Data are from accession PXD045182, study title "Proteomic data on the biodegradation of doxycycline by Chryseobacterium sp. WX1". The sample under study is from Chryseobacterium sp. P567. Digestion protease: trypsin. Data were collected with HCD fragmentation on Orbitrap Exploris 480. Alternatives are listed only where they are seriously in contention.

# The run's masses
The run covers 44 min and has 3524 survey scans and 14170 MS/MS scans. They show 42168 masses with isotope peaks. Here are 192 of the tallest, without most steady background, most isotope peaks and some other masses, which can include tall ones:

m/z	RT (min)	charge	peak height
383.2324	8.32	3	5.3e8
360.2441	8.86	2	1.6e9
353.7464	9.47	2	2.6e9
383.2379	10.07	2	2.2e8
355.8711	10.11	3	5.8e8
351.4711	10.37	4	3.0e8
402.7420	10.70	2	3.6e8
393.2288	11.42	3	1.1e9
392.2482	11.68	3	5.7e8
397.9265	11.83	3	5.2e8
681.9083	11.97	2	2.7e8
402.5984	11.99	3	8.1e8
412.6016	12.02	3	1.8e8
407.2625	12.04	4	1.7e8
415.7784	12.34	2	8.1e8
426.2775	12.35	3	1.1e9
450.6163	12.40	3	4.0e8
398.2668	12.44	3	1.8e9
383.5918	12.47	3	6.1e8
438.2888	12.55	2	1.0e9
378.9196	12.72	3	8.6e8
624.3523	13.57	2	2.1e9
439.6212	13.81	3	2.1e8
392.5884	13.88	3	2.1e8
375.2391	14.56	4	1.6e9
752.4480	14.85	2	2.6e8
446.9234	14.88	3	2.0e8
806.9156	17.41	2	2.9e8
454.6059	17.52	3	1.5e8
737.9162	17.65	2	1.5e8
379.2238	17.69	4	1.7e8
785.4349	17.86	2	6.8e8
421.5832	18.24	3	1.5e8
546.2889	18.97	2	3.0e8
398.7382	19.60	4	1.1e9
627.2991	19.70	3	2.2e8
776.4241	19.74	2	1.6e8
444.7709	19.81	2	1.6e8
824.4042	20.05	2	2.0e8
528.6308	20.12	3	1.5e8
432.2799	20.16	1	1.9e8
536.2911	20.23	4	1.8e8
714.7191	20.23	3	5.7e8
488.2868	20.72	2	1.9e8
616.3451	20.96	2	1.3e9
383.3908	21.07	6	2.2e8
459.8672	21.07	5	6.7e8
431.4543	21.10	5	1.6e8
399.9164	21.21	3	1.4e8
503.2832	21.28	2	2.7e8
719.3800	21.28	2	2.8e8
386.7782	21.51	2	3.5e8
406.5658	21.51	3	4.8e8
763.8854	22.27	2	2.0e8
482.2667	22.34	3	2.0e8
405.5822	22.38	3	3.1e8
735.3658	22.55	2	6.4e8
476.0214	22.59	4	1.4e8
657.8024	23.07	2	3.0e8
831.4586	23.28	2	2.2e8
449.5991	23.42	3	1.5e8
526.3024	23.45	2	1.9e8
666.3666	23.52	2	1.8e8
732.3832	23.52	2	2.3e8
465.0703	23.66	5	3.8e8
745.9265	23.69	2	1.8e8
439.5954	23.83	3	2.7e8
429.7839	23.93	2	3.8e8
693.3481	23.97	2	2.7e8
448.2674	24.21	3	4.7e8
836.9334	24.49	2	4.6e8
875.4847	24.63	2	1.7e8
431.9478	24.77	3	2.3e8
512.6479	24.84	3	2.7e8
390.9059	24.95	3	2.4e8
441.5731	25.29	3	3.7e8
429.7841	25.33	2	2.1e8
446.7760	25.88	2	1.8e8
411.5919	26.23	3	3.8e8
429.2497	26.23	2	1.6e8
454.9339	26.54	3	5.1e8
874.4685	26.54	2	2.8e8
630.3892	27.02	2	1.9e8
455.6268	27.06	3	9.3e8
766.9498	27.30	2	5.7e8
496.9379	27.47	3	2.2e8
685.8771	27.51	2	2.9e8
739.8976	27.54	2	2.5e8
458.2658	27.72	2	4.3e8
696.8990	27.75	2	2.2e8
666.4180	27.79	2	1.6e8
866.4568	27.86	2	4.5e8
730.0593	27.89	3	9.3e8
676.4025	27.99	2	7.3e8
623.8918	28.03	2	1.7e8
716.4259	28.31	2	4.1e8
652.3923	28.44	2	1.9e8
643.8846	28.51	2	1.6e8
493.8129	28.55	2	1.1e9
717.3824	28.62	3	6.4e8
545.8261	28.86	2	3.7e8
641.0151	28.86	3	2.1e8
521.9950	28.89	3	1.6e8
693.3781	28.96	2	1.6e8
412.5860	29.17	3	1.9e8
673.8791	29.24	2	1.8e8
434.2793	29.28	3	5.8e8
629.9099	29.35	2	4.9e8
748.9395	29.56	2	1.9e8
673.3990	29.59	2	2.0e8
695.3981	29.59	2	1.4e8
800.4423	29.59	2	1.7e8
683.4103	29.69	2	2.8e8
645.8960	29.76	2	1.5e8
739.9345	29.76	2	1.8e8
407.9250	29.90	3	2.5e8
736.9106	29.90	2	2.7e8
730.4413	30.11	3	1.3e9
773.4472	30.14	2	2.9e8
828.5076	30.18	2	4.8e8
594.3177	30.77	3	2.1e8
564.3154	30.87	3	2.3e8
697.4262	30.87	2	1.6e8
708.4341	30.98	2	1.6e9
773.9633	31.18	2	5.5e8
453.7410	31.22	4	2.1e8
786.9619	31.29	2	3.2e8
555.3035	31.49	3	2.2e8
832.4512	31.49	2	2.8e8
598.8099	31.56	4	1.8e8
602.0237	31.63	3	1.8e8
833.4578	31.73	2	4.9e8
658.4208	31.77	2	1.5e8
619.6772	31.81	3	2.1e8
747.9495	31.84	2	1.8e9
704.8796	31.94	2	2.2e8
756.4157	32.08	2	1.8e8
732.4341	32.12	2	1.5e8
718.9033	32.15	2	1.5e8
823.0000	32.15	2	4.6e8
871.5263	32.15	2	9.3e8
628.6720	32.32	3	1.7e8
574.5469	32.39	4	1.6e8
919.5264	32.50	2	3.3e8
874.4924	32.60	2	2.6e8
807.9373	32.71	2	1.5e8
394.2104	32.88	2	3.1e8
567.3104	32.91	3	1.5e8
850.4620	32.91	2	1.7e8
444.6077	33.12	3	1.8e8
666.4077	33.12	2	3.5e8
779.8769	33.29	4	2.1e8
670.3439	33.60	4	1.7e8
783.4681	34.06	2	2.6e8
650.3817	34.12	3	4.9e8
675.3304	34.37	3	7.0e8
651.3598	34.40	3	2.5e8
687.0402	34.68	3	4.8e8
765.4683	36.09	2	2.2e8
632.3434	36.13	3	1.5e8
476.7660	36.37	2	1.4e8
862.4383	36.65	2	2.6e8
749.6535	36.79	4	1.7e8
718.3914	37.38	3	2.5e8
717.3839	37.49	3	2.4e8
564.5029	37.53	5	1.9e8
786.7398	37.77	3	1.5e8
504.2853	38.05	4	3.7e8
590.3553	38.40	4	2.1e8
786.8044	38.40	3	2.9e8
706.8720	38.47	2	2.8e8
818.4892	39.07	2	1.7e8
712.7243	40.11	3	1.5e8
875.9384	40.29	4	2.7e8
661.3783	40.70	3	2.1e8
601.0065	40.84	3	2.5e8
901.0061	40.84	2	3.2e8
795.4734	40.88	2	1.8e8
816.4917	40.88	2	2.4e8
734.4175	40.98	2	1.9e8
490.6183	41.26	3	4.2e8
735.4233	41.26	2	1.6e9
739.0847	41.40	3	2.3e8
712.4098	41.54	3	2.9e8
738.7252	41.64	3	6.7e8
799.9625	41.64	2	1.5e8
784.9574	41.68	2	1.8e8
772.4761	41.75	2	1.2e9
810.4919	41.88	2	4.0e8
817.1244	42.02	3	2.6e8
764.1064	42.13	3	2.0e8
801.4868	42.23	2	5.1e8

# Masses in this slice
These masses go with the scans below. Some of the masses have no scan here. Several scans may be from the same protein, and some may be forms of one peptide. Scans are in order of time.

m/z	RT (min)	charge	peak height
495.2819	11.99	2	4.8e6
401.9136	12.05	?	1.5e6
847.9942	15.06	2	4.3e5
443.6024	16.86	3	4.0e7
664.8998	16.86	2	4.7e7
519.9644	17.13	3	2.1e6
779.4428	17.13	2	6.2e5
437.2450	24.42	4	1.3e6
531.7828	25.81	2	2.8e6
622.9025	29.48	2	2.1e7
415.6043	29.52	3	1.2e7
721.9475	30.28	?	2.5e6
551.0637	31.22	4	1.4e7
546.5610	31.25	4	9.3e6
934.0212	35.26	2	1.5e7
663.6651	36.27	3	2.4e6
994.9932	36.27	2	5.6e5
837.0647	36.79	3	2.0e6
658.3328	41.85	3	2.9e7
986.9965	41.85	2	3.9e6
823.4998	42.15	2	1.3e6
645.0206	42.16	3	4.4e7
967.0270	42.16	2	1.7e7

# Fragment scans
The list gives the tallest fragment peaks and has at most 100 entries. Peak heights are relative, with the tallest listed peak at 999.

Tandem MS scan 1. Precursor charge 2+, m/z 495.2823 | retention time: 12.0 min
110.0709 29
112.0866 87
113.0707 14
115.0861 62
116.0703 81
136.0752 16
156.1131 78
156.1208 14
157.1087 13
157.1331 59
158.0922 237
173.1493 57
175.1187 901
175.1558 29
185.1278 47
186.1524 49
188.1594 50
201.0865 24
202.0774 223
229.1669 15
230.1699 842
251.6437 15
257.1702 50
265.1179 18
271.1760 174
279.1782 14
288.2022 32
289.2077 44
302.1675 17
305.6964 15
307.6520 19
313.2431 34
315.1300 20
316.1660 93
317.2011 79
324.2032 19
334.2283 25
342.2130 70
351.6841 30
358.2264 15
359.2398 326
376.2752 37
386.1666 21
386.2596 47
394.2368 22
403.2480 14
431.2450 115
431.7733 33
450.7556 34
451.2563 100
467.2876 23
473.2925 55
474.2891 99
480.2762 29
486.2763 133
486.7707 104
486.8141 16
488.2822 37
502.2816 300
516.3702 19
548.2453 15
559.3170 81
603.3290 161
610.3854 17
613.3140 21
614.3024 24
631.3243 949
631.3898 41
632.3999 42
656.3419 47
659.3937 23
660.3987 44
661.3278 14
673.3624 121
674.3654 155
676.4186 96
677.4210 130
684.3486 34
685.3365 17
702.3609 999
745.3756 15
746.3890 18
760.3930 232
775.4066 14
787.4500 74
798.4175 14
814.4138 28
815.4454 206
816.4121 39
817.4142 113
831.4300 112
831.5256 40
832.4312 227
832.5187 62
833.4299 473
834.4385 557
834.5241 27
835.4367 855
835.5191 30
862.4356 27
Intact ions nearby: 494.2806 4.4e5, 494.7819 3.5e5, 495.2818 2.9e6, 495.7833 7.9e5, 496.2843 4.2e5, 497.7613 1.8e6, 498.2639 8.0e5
Labelled peaks: 175.1187 = y1 +R, 288.2022 = y2 +L, 359.2398 = y3 +A, 488.2822 = y4 +E, 559.3170 = y5 +A, 673.3624 = y6 +N, 317.2011 = b1 +(+229.16)-S, 431.2450 = b2 +N, 502.2816 = b3 +A, 631.3243 = b4 +E, 702.3609 = b5 +A, 815.4454 = b6 +L, 157.1087 = y1-18, 158.0922 = y1-17, 271.1760 = y2-17, 342.2130 = y3-17, 656.3419 = y6-17, 613.3140 = b4-18, 614.3024 = b4-17, 684.3486 = b5-18, 685.3365 = b5-17, 798.4175 = b6-17, 289.2077 = a1, 403.2480 = a2, 474.2891 = a3, 603.3290 = a4, 674.3654 = a5, 787.4500 = a6, 486.2763 = parent-18^2, 486.7707 = parent-17^2, 157.1331 = internal-AL-28, 185.1278 = internal-AL, 201.0865 = internal-AE, 315.1300 = internal-NAE, 386.1666 = internal-NAEA, 112.0866 = immonium R-17, 230.1699 = tag ion
Potential peptides:
- (+229.16)-SNAEALR (prob. 0.99)
Source protein: Aspartate carbamoyltransferase (pyrB, A0AAD0YT14, Chryseobacterium indologenes)

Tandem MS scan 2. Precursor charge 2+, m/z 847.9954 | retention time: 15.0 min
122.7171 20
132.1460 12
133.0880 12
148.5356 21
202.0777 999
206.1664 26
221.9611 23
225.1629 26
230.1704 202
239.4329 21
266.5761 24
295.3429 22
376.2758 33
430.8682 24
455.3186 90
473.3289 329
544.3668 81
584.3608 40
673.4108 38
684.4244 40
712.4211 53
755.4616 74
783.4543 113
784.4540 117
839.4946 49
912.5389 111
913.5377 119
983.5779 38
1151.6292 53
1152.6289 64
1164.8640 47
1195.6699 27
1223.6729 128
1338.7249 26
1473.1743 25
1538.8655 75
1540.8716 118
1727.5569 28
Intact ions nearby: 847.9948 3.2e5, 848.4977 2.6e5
Labelled peaks: 376.2758 = y1 +K(+229.16), 473.3289 = y2 +P, 544.3668 = y3 +A, 673.4108 = y4 +E, 912.5389 = y7 +PAA, 983.5779 = y8 +A, 455.3186 = b2 +K(+229.16)P, 584.3608 = b3 +E, 712.4211 = b5 +GA, 783.4543 = b6 +A, 1151.6292 = b10, 684.4244 = a5, 755.4616 = a6, 230.1704 = tag ion, 913.5377 = y7 M+1, 1152.6289 = b10 M+1
Potential peptides:
- K(+229.16)PEGAAPAAEAPK(+229.16) (prob. 0.95)
Source protein: Dihydrolipoyllysine-residue succinyltransferase component of 2-oxoglutarate dehydrogenase complex (odhB, A0A411DL09, Chryseobacterium indologenes)

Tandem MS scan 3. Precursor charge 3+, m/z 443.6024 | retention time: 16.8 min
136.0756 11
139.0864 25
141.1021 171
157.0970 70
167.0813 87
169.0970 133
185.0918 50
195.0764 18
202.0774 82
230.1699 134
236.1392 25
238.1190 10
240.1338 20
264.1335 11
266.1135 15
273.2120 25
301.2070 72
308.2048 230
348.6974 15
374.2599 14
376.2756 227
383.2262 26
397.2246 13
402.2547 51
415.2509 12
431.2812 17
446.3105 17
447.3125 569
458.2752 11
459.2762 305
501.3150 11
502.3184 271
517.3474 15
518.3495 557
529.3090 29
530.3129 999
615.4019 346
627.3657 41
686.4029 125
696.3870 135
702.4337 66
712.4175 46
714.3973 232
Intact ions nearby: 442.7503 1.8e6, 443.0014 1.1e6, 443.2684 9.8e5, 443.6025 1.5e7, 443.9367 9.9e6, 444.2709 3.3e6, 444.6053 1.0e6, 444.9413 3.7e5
Labelled peaks: 376.2756 = y1 +K(+229.16), 447.3125 = y2 +A, 518.3495 = y3 +A, 615.4019 = y4 +P, 308.2048 = y4^2, 702.4337 = y5 +S, 301.2070 = b1 +(+229.16)-A, 402.2547 = b2 +T, 459.2762 = b3 +G, 530.3129 = b4 +A, 627.3657 = b5 +P, 714.3973 = b6 +S, 696.3870 = b6-18, 273.2120 = a1, 374.2599 = a2, 431.2812 = a3, 502.3184 = a4, 686.4029 = a6, 141.1021 = internal-AP-28, 157.0970 = internal-PS-28, 167.0813 = internal-PS-18, 169.0970 = internal-AP, 185.0918 = internal-PS, 240.1338 = internal-PAA, 230.1699 = tag ion
Potential peptides:
- (+229.16)-ATGAPSPAAK(+229.16) (prob. 0.99)
Source protein: Dihydrolipoyllysine-residue succinyltransferase component of 2-oxoglutarate dehydrogenase complex (odhB, A0A411DL09, Chryseobacterium indologenes)

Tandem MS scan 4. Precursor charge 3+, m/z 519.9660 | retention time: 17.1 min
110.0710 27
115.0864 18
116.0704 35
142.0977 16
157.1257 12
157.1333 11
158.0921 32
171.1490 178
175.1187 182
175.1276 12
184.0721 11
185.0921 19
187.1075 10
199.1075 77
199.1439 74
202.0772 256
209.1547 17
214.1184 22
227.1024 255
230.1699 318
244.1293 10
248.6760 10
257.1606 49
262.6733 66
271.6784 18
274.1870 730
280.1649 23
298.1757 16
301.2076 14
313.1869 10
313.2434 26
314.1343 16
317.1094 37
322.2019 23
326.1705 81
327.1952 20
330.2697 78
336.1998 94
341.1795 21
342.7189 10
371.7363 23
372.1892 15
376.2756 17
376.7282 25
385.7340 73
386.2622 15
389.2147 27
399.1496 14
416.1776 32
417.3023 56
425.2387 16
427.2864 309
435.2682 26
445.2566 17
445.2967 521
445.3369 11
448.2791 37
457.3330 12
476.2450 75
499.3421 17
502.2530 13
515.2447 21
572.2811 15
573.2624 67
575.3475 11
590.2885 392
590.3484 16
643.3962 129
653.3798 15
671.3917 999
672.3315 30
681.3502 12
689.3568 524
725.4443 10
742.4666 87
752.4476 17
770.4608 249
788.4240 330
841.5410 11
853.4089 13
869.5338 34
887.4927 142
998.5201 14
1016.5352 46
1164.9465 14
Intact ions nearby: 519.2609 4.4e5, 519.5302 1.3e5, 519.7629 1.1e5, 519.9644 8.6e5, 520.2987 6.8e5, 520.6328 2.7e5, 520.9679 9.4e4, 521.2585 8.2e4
Labelled peaks: 175.1187 = y1 +R, 274.1870 = y2 +V, 389.2147 = y3 +D, 476.2450 = y4 +S, 590.2885 = y5 +N, 689.3568 = y6 +V, 788.4240 = y7 +V, 887.4927 = y8 +V, 1016.5352 = y9 +E, 445.2967 = b2 +K(+229.16)S, 271.6784 = b3^2 +P, 671.3917 = b4 +E, 336.1998 = b4^2, 770.4608 = b5 +V, 385.7340 = b5^2, 869.5338 = b6 +V, 435.2682 = b6^2, 158.0921 = y1-17, 257.1606 = y2-17, 372.1892 = y3-17, 572.2811 = y5-18, 573.2624 = y5-17, 672.3315 = y6-17, 998.5201 = y9-18, 427.2864 = b2-18, 262.6733 = b3-18^2, 653.3798 = b4-18, 327.1952 = b4-18^2, 752.4476 = b5-18, 376.7282 = b5-18^2, 330.2697 = a1, 417.3023 = a2, 643.3962 = a4, 742.4666 = a5, 171.1490 = internal-VV-28, 185.0921 = internal-SP, 199.1075 = internal-PE-28, 199.1439 = internal-VV, 214.1184 = internal-VN, 227.1024 = internal-PE, 313.1869 = internal-VVN, 314.1343 = internal-SPE, 317.1094 = internal-NSD, 326.1705 = internal-PEV, 416.1776 = internal-VNSD, 425.2387 = internal-PEVV, 230.1699 = tag ion
Potential peptides:
- K(+229.16)SPEVVVNSDVR (prob. 0.90)
- (+229.16)-KSPEVVVNSDVR (prob. 0.05)
The fragments leave the site open.
Source protein: Bifunctional NAD pyrophosphatase/5'-nucleotidase (EU348_14820, A0A411DPU3, Chryseobacterium indologenes)

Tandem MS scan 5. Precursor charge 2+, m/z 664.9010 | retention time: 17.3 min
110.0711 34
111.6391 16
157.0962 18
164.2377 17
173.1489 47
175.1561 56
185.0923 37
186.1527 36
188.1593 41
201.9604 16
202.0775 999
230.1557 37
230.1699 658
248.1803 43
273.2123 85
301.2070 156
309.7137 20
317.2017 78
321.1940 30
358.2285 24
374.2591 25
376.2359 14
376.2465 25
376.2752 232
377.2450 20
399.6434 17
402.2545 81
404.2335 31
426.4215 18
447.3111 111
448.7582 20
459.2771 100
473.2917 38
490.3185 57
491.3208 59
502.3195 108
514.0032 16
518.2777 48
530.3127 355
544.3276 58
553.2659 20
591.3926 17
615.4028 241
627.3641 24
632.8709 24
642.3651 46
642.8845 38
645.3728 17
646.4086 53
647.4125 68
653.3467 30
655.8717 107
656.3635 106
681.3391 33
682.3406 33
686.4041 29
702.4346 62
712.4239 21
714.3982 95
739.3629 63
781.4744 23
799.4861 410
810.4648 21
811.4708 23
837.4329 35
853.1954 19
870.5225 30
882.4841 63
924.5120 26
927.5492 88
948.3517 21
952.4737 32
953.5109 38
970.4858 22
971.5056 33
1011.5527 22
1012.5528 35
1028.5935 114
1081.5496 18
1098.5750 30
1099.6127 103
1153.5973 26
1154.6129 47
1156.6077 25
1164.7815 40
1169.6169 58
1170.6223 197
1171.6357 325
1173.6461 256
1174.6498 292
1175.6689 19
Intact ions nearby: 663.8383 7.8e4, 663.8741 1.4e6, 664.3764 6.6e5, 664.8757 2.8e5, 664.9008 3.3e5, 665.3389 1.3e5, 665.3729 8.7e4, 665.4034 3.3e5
Same neutral mass as scan 3, at another charge. The peaks in common include scan 3's b3, b4, b5, b6, y1, y2, y4 and y5.
Labelled peaks: 376.2752 = y1 +K(+229.16), 447.3111 = y2 +A, 615.4028 = y4 +PA, 702.4346 = y5 +S, 799.4861 = y6 +P, 870.5225 = y7 +A, 927.5492 = y8 +G, 1028.5935 = y9 +T, 301.2070 = b1 +(+229.16)-A, 402.2545 = b2 +T, 459.2771 = b3 +G, 530.3127 = b4 +A, 627.3641 = b5 +P, 714.3982 = b6 +S, 882.4841 = b8 +PA, 781.4744 = y6-18, 273.2123 = a1, 374.2591 = a2, 502.3195 = a4, 686.4041 = a6, 230.1699 = tag ion
Potential peptides:
- (+229.16)-ATGAPSPAAK(+229.16) (prob. 0.99)
Source protein: Dihydrolipoyllysine-residue succinyltransferase component of 2-oxoglutarate dehydrogenase complex (odhB, A0A411DL09, Chryseobacterium indologenes)

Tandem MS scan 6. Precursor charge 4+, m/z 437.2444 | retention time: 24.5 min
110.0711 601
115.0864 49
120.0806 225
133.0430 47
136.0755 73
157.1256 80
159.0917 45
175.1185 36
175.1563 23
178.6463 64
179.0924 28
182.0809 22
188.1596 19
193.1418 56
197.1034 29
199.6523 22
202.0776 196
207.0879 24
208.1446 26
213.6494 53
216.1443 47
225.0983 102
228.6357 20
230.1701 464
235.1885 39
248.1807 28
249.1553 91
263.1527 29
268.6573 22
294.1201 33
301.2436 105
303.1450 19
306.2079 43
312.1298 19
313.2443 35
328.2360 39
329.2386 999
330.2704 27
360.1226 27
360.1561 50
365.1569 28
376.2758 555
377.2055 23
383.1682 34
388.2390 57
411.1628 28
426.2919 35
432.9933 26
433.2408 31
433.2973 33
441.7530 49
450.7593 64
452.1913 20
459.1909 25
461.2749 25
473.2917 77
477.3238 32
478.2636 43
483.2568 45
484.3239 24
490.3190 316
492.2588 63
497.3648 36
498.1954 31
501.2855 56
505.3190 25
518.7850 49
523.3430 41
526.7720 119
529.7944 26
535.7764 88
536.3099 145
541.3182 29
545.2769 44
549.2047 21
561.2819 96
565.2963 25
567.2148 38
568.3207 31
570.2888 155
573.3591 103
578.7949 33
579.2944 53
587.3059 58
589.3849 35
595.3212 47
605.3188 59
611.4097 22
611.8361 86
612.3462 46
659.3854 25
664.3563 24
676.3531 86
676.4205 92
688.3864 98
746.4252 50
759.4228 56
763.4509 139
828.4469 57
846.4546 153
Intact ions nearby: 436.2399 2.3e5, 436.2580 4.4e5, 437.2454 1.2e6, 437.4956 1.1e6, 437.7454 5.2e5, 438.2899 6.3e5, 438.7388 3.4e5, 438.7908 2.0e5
Labelled peaks: 376.2758 = y1 +K(+229.16), 490.3190 = y2 +N, 589.3849 = y3 +V, 676.4205 = y4 +S, 763.4509 = y5 +S, 450.7593 = y6^2 +H, 529.7944 = y8^2 +AS, 587.3059 = y9^2 +D, 329.2386 = b1 +(+229.16)-V, 426.2919 = b2 +P, 573.3591 = b3 +F, 688.3864 = b4 +D, 759.4228 = b5 +A, 846.4546 = b6 +S, 492.2588 = b7^2 +H, 535.7764 = b8^2 +S, 579.2944 = b9^2 +S, 473.2917 = y2-17, 746.4252 = y5-17, 441.7530 = y6-18^2, 578.7949 = y9-17^2, 828.4469 = b6-18, 483.2568 = b7-18^2, 526.7720 = b8-18^2, 570.2888 = b9-18^2, 301.2436 = a1, 432.9933 = parent-17^4, 197.1034 = internal-SH-28, 207.0879 = internal-SH-18, 225.0983 = internal-SH, 294.1201 = internal-SHS-18, 312.1298 = internal-SHS, 360.1561 = internal-PFD, 383.1682 = internal-ASHS, 411.1628 = internal-DASH, 110.0711 = immonium H, 120.0806 = immonium F, 230.1701 = tag ion, 433.2408 = parent-17^4 M+1
Potential peptides:
- (+229.16)-VPFDASHSSVNK(+229.16) (prob. 0.99)
Source protein: Aspartate carbamoyltransferase (pyrB, A0AAD0YT14, Chryseobacterium indologenes)

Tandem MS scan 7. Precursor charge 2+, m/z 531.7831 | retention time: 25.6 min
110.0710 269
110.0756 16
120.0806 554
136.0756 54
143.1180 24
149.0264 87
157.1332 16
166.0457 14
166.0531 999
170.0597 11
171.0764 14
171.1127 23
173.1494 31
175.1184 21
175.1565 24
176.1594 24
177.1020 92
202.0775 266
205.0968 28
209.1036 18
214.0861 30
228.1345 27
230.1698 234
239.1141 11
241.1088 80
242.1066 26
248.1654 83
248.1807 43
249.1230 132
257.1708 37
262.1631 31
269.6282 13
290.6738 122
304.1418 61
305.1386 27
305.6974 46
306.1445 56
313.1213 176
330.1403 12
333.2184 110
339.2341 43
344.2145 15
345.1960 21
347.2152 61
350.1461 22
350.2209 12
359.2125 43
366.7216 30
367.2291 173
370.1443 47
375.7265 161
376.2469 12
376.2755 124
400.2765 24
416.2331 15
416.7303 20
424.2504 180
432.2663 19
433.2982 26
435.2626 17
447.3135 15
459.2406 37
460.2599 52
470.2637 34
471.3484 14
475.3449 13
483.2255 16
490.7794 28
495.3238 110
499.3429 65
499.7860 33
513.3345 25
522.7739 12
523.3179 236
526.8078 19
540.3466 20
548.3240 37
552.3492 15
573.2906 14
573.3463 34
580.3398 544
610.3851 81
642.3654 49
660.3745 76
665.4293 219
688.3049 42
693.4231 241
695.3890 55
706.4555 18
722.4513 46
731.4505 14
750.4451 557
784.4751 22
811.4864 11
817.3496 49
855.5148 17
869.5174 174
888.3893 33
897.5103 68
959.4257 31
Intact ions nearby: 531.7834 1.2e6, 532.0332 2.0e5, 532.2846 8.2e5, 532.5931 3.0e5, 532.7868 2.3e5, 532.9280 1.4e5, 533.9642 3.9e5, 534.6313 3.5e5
Labelled peaks: 166.0531 = y1 +M(+15.99), 313.1213 = y2 +F, 370.1443 = y3 +G, 483.2255 = y4 +L, 367.2291 = b1 +(+229.16)-H, 424.2504 = b2 +G, 523.3179 = b3 +V, 580.3398 = b4 +G, 290.6738 = b4^2, 693.4231 = b5 +L, 347.2152 = b5^2, 750.4451 = b6 +G, 375.7265 = b6^2, 897.5103 = b7 +F, 249.1230 = y2-64, 306.1445 = y3-64, 366.7216 = b6-18^2, 339.2341 = a1, 495.3238 = a3, 665.4293 = a5, 722.4513 = a6, 869.5174 = a7, 499.7860 = parent-64^2, 522.7739 = parent-18^2, 143.1180 = internal-GL-28, 171.1127 = internal-GL, 177.1020 = internal-GF-28, 205.0968 = internal-GF, 228.1345 = internal-GLG, 110.0710 = immonium H, 120.0806 = immonium F, 230.1698 = tag ion
Potential peptides:
- (+229.16)-HGVGLGFM(+15.99) (prob. 0.99)
Source protein: Dihydrolipoyllysine-residue succinyltransferase component of 2-oxoglutarate dehydrogenase complex (odhB, A0A411DL09, Chryseobacterium indologenes)

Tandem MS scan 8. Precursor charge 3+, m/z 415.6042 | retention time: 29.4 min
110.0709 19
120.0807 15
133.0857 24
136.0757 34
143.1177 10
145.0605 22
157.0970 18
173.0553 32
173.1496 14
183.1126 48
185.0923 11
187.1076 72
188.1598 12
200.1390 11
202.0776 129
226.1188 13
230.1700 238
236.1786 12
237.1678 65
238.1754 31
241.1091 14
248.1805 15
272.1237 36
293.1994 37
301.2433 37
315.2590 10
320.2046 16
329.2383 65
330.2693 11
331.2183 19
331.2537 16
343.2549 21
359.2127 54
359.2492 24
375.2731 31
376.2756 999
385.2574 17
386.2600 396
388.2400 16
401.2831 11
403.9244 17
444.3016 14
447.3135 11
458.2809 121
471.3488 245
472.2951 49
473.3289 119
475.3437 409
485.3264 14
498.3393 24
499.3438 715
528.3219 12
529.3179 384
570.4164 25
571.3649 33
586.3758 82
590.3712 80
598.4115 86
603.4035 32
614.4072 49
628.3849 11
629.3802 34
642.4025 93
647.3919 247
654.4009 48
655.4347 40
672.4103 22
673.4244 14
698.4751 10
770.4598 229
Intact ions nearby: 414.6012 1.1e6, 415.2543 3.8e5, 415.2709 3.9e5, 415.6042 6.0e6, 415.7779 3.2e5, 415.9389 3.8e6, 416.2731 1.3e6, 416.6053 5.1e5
Labelled peaks: 376.2756 = y1 +K(+229.16), 475.3437 = y2 +V, 238.1754 = y2^2, 590.3712 = y3 +D, 647.3919 = y4 +G, 329.2383 = b1 +(+229.16)-V, 386.2600 = b2 +G, 499.3438 = b3 +I, 598.4115 = b4 +V, 655.4347 = b5 +G, 770.4598 = b6 +D, 359.2492 = y1-17, 629.3802 = y4-18, 301.2433 = a1, 471.3488 = a3, 570.4164 = a4, 145.0605 = internal-GD-28, 157.0970 = internal-VG, 173.0553 = internal-GD, 272.1237 = internal-VGD, 230.1700 = tag ion
Potential peptides:
- (+229.16)-VGIVGDVK(+229.16) (prob. 0.95)
Source protein: Aspartate carbamoyltransferase (pyrB, A0AAD0YT14, Chryseobacterium indologenes)

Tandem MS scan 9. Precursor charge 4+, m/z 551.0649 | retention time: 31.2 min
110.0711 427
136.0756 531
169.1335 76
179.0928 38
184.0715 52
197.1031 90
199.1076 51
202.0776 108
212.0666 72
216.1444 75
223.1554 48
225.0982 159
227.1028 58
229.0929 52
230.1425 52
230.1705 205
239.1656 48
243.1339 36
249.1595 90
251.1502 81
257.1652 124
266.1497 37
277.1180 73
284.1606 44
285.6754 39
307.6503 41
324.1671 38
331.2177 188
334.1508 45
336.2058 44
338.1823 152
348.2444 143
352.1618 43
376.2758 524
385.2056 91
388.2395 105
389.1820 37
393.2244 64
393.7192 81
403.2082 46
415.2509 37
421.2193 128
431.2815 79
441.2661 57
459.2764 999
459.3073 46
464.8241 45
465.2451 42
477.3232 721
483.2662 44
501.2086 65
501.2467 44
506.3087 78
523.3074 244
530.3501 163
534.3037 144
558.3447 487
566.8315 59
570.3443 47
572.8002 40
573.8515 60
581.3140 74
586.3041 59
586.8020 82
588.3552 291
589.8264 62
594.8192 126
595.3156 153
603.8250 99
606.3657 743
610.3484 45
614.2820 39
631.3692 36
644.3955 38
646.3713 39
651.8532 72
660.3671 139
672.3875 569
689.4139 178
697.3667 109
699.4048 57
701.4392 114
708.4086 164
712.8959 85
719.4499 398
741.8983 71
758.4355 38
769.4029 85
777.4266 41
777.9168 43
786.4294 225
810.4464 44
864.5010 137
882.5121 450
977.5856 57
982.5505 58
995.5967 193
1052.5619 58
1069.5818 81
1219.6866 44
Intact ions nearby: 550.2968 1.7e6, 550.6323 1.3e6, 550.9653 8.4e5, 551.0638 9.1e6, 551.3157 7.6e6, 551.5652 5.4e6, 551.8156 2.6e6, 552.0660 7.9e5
Labelled peaks: 376.2758 = y1 +K(+229.16), 477.3232 = y2 +T, 239.1656 = y2^2, 606.3657 = y3 +E, 719.4499 = y4 +I, 882.5121 = y5 +Y, 995.5967 = y6 +L, 566.8315 = y7^2 +H, 1219.6866 = y8 +S, 610.3484 = y8^2, 708.4086 = y10^2 +PV, 331.2177 = b1 +(+229.16)-T, 459.2764 = b2 +Q, 558.3447 = b3 +V, 672.3875 = b4 +N, 786.4294 = b5 +N, 982.5505 = b7 +PV, 1069.5818 = b8 +S, 603.8250 = b9^2 +H, 660.3671 = b10^2 +L, 741.8983 = b11^2 +Y, 588.3552 = y3-18, 701.4392 = y4-18, 864.5010 = y5-18, 977.5856 = y6-18, 699.4048 = y10-18^2, 441.2661 = b2-18, 769.4029 = b5-17, 1052.5619 = b8-17, 594.8192 = b9-18^2, 595.3156 = b9-17^2, 651.8532 = b10-17^2, 431.2815 = a2, 530.3501 = a3, 644.3955 = a4, 758.4355 = a5, 197.1031 = internal-SH-28, 223.1554 = internal-HL-28, 225.0982 = internal-SH, 229.0929 = internal-NN, 243.1339 = internal-IE, 251.1502 = internal-HL, 266.1497 = internal-PVS-18, 284.1606 = internal-PVS, 324.1671 = internal-VSH, 338.1823 = internal-SHL, 421.2193 = internal-PVSH, 501.2467 = internal-SHLY, 534.3037 = internal-PVSHL, 697.3667 = internal-PVSHLY, 110.0711 = immonium H, 136.0756 = immonium Y, 230.1705 = tag ion
Potential peptides:
- (+229.16)-TQVNNPVSHLYIETK(+229.16) (prob. 0.99)
Source protein: Bifunctional NAD pyrophosphatase/5'-nucleotidase (EU348_14820, A0A411DPU3, Chryseobacterium indologenes)

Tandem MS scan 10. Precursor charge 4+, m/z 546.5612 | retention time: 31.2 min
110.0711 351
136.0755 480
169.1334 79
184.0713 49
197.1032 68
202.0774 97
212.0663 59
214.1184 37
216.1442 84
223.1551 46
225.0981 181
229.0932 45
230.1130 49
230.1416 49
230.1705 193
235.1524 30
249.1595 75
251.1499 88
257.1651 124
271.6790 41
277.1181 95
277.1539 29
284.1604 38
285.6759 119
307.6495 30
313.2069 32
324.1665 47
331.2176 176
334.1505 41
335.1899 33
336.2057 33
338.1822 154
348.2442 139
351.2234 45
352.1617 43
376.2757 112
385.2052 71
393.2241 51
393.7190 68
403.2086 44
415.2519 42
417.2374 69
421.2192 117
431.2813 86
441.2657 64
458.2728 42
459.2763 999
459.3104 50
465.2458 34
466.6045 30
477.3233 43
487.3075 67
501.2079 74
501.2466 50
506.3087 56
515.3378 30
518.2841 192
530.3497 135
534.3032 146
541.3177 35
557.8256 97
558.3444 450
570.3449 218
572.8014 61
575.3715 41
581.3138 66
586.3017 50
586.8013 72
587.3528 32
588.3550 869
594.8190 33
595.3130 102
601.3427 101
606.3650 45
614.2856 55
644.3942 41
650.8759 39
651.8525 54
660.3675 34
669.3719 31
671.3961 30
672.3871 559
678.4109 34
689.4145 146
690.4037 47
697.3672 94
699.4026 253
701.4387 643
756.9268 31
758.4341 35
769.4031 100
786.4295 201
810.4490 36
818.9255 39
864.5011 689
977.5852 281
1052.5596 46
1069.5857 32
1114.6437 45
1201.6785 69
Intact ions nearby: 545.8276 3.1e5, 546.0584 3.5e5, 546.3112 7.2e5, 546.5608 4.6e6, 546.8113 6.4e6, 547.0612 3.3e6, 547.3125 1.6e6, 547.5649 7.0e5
Labelled peaks: none made
Potential peptides: unknown

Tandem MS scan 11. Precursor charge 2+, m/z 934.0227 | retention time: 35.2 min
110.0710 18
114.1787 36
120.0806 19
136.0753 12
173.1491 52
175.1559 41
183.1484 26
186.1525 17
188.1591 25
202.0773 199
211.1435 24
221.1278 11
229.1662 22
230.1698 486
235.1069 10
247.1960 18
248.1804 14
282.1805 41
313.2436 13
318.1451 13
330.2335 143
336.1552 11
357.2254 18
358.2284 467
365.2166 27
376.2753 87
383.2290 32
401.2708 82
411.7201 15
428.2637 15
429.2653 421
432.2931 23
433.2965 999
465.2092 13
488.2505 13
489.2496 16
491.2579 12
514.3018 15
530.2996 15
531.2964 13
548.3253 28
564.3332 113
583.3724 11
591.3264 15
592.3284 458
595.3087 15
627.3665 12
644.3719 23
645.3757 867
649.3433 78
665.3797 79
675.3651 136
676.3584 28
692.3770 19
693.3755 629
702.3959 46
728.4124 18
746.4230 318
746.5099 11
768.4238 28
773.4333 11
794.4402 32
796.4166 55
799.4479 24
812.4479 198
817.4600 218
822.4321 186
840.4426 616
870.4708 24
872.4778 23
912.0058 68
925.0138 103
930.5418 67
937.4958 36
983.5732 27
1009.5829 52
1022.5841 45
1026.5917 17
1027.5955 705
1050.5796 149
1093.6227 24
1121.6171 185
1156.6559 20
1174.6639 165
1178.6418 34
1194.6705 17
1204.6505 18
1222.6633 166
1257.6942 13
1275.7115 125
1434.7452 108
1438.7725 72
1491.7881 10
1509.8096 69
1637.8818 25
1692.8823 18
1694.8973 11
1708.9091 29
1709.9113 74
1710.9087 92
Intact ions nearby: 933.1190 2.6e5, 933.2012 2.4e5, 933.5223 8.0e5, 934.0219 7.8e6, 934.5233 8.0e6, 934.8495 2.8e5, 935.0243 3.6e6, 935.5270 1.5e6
Labelled peaks: 376.2753 = y1 +K(+229.16), 433.2965 = y2 +G, 548.3253 = y3 +D, 645.3757 = y4 +P, 746.4230 = y5 +T, 817.4600 = y6 +A, 930.5418 = y7 +L, 1027.5955 = y8 +P, 514.3018 = y8^2, 1174.6639 = y9 +F, 1275.7115 = y10 +T, 1438.7725 = y11 +Y, 1509.8096 = y12 +A, 358.2284 = b1 +(+229.16)-Q, 429.2653 = b2 +A, 592.3284 = b3 +Y, 693.3755 = b4 +T, 840.4426 = b5 +F, 937.4958 = b6 +P, 1050.5796 = b7 +L, 1121.6171 = b8 +A, 1222.6633 = b9 +T, 1434.7452 = b11 +PD, 531.2964 = y3-17, 627.3665 = y4-18, 728.4124 = y5-18, 799.4479 = y6-18, 1009.5829 = y8-18, 1156.6559 = y9-18, 1257.6942 = y10-18, 675.3651 = b4-18, 822.4321 = b5-18, 1204.6505 = b9-18, 330.2335 = a1, 401.2708 = a2, 564.3332 = a3, 665.3797 = a4, 812.4479 = a5, 1022.5841 = a7, 1093.6227 = a8, 1194.6705 = a9, 925.0138 = parent-18^2, 183.1484 = internal-PL-28, 211.1435 = internal-PL, 235.1069 = internal-AY, 282.1805 = internal-PLA, 318.1451 = internal-AYT-18, 336.1552 = internal-AYT, 383.2290 = internal-PLAT, 595.3087 = internal-PLATPD, 120.0806 = immonium F, 136.0753 = immonium Y, 230.1698 = tag ion
Potential peptides:
- (+229.16)-QAYTFPLATPDGK(+229.16) (prob. 0.99)
Source protein: Uncharacterized protein (EU348_02750, A0A411DIE3, Chryseobacterium indologenes)

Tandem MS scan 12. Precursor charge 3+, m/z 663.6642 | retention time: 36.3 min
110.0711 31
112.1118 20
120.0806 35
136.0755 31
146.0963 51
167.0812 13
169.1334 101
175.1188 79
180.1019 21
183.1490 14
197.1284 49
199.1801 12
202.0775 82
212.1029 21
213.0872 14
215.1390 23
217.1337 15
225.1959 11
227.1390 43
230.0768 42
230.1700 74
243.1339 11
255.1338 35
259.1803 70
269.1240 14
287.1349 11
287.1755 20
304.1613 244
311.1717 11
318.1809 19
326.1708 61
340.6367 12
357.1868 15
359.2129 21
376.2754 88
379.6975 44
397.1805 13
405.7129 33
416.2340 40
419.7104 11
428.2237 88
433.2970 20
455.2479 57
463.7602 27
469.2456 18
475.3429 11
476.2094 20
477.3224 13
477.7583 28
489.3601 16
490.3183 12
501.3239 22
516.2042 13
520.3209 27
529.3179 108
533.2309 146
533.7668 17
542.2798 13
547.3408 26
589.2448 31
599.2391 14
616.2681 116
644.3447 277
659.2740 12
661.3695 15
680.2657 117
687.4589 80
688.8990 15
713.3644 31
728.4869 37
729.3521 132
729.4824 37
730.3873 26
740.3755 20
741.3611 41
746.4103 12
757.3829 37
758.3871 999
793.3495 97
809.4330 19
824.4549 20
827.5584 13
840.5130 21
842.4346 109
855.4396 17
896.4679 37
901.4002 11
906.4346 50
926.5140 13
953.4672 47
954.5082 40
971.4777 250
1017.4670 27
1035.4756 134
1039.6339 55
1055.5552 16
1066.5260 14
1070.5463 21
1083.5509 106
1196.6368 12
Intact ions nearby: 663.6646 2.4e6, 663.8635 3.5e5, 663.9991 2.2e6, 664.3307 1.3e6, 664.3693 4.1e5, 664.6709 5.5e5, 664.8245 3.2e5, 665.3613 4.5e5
Labelled peaks: 175.1188 = y1 +R, 304.1613 = y2 +E, 476.2094 = y4 +GD, 533.2309 = y5 +G, 680.2657 = y6 +M(+15.99), 340.6367 = y6^2, 793.3495 = y7 +L, 397.1805 = y7^2, 906.4346 = y8 +I, 1035.4756 = y9 +E, 359.2129 = b1 +(+229.16)-E, 416.2340 = b2 +G, 529.3179 = b3 +I, 644.3447 = b4 +D, 758.3871 = b5 +N, 855.4396 = b6 +P, 954.5082 = b7 +V, 1083.5509 = b8 +E, 1196.6368 = b9 +I, 287.1349 = y2-17, 516.2042 = y5-17, 616.2681 = y6-64, 729.3521 = y7-64, 842.4346 = y8-64, 971.4777 = y9-64, 1017.4670 = y9-18, 1070.5463 = y10-64, 740.3755 = b5-18, 741.3611 = b5-17, 1066.5260 = b8-17, 501.3239 = a3, 730.3873 = a5, 926.5140 = a7, 1055.5552 = a8, 169.1334 = internal-PV-28, 197.1284 = internal-PV, 212.1029 = internal-NP, 215.1390 = internal-EI-28, 230.0768 = internal-DN, 243.1339 = internal-EI, 311.1717 = internal-NPV, 326.1708 = internal-PVE, 230.1700 = tag ion
Potential peptides:
- (+229.16)-EGIDNPVEILM(+15.99)GGDER (prob. 0.99)
Source protein: Dihydrolipoyllysine-residue succinyltransferase component of 2-oxoglutarate dehydrogenase complex (odhB, A0A411DL09, Chryseobacterium indologenes)

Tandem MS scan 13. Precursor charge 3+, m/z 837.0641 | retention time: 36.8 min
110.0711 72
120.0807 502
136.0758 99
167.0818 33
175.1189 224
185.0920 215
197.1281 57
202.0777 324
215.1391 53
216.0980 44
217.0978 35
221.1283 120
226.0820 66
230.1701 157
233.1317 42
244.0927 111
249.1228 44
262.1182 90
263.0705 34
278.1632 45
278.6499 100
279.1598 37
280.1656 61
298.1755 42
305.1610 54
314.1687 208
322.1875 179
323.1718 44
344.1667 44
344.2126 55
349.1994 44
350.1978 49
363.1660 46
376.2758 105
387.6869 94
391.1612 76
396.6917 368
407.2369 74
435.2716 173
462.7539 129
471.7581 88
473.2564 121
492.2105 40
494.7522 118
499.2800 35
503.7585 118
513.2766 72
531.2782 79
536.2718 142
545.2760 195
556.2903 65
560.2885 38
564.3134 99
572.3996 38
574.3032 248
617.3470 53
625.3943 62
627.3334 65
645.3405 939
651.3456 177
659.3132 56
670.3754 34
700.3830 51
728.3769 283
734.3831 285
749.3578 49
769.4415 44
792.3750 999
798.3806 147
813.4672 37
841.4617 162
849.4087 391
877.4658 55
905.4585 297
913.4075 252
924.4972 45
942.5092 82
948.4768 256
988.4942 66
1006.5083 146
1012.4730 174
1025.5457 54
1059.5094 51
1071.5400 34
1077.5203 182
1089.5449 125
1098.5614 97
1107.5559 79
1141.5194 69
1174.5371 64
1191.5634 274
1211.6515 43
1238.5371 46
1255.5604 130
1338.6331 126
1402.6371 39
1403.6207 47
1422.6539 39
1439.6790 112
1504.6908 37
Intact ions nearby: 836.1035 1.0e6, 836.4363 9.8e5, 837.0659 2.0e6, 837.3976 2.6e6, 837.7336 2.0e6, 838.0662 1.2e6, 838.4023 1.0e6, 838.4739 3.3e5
Labelled peaks: 175.1189 = y1 +R, 322.1875 = y2 +F, 435.2716 = y3 +I, 564.3134 = y4 +E, 651.3456 = y5 +S, 798.3806 = y6 +M(+15.99), 913.4075 = y7 +D, 1012.4730 = y8 +V, 1141.5194 = y9 +E, 1255.5604 = y10 +N, 1402.6371 = y11 +F, 344.2126 = b1 +(+229.16)-N, 473.2564 = b2 +E, 574.3032 = b3 +T, 645.3405 = b4 +A, 792.3750 = b5 +M(+15.99), 905.4585 = b6 +L, 1006.5083 = b7 +T, 1107.5559 = b8 +T, 305.1610 = y2-17, 734.3831 = y6-64, 849.4087 = y7-64, 948.4768 = y8-64, 1077.5203 = y9-64, 1191.5634 = y10-64, 1238.5371 = y10-17, 1338.6331 = y11-64, 1439.6790 = y12-64, 556.2903 = b3-18, 627.3334 = b4-18, 728.3769 = b5-64, 841.4617 = b6-64, 942.5092 = b7-64, 988.4942 = b7-18, 1089.5449 = b8-18, 617.3470 = a4, 877.4658 = a6, 197.1281 = internal-LT-18, 215.1391 = internal-LT, 216.0980 = internal-NE-28, 221.1283 = internal-TF-28, 226.0820 = internal-NE-18, 244.0927 = internal-NE, 249.1228 = internal-TF, 262.1182 = internal-FN, 263.0705 = internal-DM(+15.99), 363.1660 = internal-TFN, 391.1612 = internal-FNE, 492.2105 = internal-TFNE, 120.0807 = immonium F, 230.1701 = tag ion
Potential peptides:
- (+229.16)-NETAM(+15.99)LTTFNEVDM(+15.99)SEIFR (prob. 0.99)
Source protein: Dihydrolipoyllysine-residue succinyltransferase component of 2-oxoglutarate dehydrogenase complex (odhB, A0A411DL09, Chryseobacterium indologenes)

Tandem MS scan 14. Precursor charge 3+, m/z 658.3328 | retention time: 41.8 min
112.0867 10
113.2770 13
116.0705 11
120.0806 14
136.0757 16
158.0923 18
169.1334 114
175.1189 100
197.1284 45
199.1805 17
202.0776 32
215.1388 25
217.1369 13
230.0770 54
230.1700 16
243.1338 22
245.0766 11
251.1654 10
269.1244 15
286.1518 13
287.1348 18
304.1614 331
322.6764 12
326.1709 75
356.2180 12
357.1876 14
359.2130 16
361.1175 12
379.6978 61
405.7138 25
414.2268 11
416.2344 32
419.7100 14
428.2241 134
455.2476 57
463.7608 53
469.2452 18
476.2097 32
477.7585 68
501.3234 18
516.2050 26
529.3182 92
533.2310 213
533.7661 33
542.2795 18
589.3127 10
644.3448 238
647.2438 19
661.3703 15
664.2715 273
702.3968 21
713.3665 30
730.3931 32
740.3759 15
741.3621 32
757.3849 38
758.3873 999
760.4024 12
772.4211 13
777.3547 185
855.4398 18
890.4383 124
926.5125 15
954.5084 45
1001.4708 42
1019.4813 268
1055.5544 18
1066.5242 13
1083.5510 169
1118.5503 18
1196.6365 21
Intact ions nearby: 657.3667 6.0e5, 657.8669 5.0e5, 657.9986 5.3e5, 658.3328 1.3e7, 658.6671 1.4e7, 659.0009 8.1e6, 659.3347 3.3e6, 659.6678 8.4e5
Against scan 12, the neutral mass is about 15.99 Da lighter. Recurring here: scan 12's b6, b7, b8, b9, y1, y2, y4 and y5. Moved by the same mass: scan 12's y6 to 664.2715, y7 to 777.3547, y8 to 890.4383, y9 to 1019.4813.
Labelled peaks: 175.1189 = y1 +R, 304.1614 = y2 +E, 476.2097 = y4 +GD, 533.2310 = y5 +G, 664.2715 = y6 +M, 777.3547 = y7 +L, 890.4383 = y8 +I, 1019.4813 = y9 +E, 1118.5503 = y10 +V, 359.2130 = b1 +(+229.16)-E, 416.2344 = b2 +G, 529.3182 = b3 +I, 644.3448 = b4 +D, 758.3873 = b5 +N, 855.4398 = b6 +P, 954.5084 = b7 +V, 1083.5510 = b8 +E, 1196.6365 = b9 +I, 158.0923 = y1-17, 286.1518 = y2-18, 287.1348 = y2-17, 516.2050 = y5-17, 647.2438 = y6-17, 1001.4708 = y9-18, 740.3759 = b5-18, 741.3621 = b5-17, 1066.5242 = b8-17, 501.3234 = a3, 730.3931 = a5, 926.5125 = a7, 1055.5544 = a8, 169.1334 = internal-PV-28, 197.1284 = internal-PV, 215.1388 = internal-EI-28, 230.0770 = internal-DN, 243.1338 = internal-EI, 245.0766 = internal-DE, 326.1709 = internal-PVE, 356.2180 = internal-EIL, 361.1175 = internal-MGGD, 112.0867 = immonium R-17, 230.1700 = tag ion
Potential peptides:
- (+229.16)-EGIDNPVEILMGGDER (prob. 0.99)
Source protein: Dihydrolipoyllysine-residue succinyltransferase component of 2-oxoglutarate dehydrogenase complex (odhB, A0A411DL09, Chryseobacterium indologenes)

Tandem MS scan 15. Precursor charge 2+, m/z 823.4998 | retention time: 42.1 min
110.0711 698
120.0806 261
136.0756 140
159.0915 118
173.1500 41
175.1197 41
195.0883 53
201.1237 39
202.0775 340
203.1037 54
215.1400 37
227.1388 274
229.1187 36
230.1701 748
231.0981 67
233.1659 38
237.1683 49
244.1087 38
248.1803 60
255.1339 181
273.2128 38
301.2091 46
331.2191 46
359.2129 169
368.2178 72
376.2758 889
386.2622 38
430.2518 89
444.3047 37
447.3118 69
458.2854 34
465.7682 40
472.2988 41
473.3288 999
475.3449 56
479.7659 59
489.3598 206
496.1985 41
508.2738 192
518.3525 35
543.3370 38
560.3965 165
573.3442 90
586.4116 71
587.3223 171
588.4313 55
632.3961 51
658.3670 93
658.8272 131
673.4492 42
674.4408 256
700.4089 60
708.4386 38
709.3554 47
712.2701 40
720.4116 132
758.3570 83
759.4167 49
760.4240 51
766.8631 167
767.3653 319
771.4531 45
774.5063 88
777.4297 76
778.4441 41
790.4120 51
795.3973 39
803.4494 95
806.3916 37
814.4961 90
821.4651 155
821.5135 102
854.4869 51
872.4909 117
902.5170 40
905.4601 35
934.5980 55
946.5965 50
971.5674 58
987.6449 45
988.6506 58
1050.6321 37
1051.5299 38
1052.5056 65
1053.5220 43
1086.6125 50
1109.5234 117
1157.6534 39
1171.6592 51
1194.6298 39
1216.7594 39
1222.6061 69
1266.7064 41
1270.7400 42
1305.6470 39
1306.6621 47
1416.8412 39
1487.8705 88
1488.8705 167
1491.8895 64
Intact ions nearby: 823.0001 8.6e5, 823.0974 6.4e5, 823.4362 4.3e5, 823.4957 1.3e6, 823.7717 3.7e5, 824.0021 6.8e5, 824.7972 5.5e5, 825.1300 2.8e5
Labelled peaks: 376.2758 = y1 +K(+229.16), 475.3449 = y2 +V, 588.4313 = y3 +L, 774.5063 = y4 +W, 946.5965 = y6 +AT, 359.2129 = b1 +(+229.16)-E, 458.2854 = b2 +V, 587.3223 = b3 +E, 700.4089 = b4 +I, 771.4531 = b5 +A, 872.4909 = b6 +T, 1171.6592 = b8 +WL, 1270.7400 = b9 +V, 854.4869 = b6-18, 331.2191 = a1, 814.4961 = parent-18^2, 159.0915 = immonium W, 230.1701 = tag ion
Potential peptides:
- (+229.16)-EVEIATWLVK(+229.16) (prob. 0.99)
Source protein: Dihydrolipoyllysine-residue succinyltransferase component of 2-oxoglutarate dehydrogenase complex (odhB, A0A411DL09, Chryseobacterium indologenes)

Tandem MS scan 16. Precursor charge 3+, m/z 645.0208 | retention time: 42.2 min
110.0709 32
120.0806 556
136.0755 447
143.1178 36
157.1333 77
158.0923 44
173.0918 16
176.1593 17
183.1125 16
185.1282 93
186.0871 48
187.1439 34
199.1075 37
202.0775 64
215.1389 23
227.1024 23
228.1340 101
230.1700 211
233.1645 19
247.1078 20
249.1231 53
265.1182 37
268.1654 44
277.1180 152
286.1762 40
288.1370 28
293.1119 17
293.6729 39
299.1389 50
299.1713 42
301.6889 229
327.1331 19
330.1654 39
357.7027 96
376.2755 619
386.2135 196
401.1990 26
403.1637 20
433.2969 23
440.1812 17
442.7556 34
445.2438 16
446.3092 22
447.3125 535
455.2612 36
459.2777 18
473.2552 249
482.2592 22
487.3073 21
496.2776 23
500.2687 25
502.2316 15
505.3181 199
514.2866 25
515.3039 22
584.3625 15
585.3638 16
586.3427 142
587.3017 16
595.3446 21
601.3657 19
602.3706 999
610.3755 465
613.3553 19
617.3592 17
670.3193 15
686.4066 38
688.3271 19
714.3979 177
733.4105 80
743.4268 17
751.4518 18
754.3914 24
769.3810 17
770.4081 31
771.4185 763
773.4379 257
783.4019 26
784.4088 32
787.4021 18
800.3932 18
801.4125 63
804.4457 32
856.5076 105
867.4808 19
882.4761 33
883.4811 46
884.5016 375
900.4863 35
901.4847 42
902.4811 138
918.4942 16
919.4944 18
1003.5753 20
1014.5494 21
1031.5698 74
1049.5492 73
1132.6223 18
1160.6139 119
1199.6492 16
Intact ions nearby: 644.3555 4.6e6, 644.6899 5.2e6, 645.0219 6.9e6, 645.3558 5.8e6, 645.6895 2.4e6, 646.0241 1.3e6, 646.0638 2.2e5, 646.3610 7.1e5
Labelled peaks: 376.2755 = y1 +K(+229.16), 447.3125 = y2 +A, 610.3755 = y3 +Y, 773.4379 = y4 +Y, 902.4811 = y5 +E, 1049.5492 = y6 +F, 473.2552 = b3 +(+229.16)-GAD, 586.3427 = b4 +L, 714.3979 = b5 +Q, 771.4185 = b6 +G, 884.5016 = b7 +L, 1031.5698 = b8 +F, 1160.6139 = b9 +E, 754.3914 = b6-17, 867.4808 = b7-17, 1014.5494 = b8-17, 686.4066 = a5, 743.4268 = a6, 856.5076 = a7, 1003.5753 = a8, 1132.6223 = a9, 158.0923 = internal-QG-28, 186.0871 = internal-QG, 249.1231 = internal-FE-28, 265.1182 = internal-EY-28, 277.1180 = internal-FE, 293.1119 = internal-EY, 299.1389 = internal-YY-28, 299.1713 = internal-LQG, 327.1331 = internal-YY, 440.1812 = internal-FEY, 120.0806 = immonium F, 136.0755 = immonium Y, 230.1700 = tag ion
Potential peptides:
- (+229.16)-GADLQGLFEYYAK(+229.16) (prob. 0.99)
Source protein: Bifunctional NAD pyrophosphatase/5'-nucleotidase (EU348_14820, A0A411DPU3, Chryseobacterium indologenes)

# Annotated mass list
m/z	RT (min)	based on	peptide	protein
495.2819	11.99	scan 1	(+229.16)-SNAEALR	pyrB
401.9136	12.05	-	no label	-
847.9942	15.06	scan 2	K(+229.16)PEGAAPAAEAPK(+229.16)	odhB
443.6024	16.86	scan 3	(+229.16)-ATGAPSPAAK(+229.16)	odhB
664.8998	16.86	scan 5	(+229.16)-ATGAPSPAAK(+229.16)	odhB
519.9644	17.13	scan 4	K(+229.16)SPEVVVNSDVR (site uncertain)	Bifunctional NAD pyrophosphatase/5'-nucleotidase (A0A411DPU3)
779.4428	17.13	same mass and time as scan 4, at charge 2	K(+229.16)SPEVVVNSDVR (site uncertain)	Bifunctional NAD pyrophosphatase/5'-nucleotidase (A0A411DPU3)
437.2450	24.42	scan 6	(+229.16)-VPFDASHSSVNK(+229.16)	pyrB
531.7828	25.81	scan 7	(+229.16)-HGVGLGFM(+15.99)	odhB
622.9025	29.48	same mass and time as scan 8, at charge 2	(+229.16)-VGIVGDVK(+229.16)	pyrB
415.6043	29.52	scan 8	(+229.16)-VGIVGDVK(+229.16)	pyrB
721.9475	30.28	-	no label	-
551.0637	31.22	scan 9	(+229.16)-TQVNNPVSHLYIETK(+229.16)	Bifunctional NAD pyrophosphatase/5'-nucleotidase (A0A411DPU3)
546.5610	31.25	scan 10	no label	-
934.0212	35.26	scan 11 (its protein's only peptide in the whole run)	(+229.16)-QAYTFPLATPDGK(+229.16)	Uncharacterized protein (A0A411DIE3) (rests on one peptide)
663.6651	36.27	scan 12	(+229.16)-EGIDNPVEILM(+15.99)GGDER	odhB
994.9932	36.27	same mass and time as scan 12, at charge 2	(+229.16)-EGIDNPVEILM(+15.99)GGDER	odhB
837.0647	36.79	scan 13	(+229.16)-NETAM(+15.99)LTTFNEVDM(+15.99)SEIFR	odhB
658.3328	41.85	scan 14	(+229.16)-EGIDNPVEILMGGDER	odhB
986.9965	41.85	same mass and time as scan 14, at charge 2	(+229.16)-EGIDNPVEILMGGDER	odhB
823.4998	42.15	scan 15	(+229.16)-EVEIATWLVK(+229.16)	odhB
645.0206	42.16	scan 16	(+229.16)-GADLQGLFEYYAK(+229.16)	Bifunctional NAD pyrophosphatase/5'-nucleotidase (A0A411DPU3)
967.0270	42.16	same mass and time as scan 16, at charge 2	(+229.16)-GADLQGLFEYYAK(+229.16)	Bifunctional NAD pyrophosphatase/5'-nucleotidase (A0A411DPU3)

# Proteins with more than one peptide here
- Scans 1, 6 and 8: 3 peptides of Aspartate carbamoyltransferase (pyrB, A0AAD0YT14, Chryseobacterium indologenes). These scans cover residues 63-74, 146-153 and 160-166 of its 296 residues.
- Scans 2, 3, 5, 7, 12, 13, 14 and 15: 6 peptides of Dihydrolipoyllysine-residue succinyltransferase component of 2-oxoglutarate dehydrogenase complex (odhB, A0A411DL09, Chryseobacterium indologenes). These scans cover residues 17-26, 82-94, 123-132, 201-219, 232-239 and 397-412 of its 417 residues.
- Scans 4, 9 and 16: 3 peptides of Bifunctional NAD pyrophosphatase/5'-nucleotidase (EU348_14820, A0A411DPU3, Chryseobacterium indologenes). These scans cover residues 147-174 and 234-245 of its 251 residues.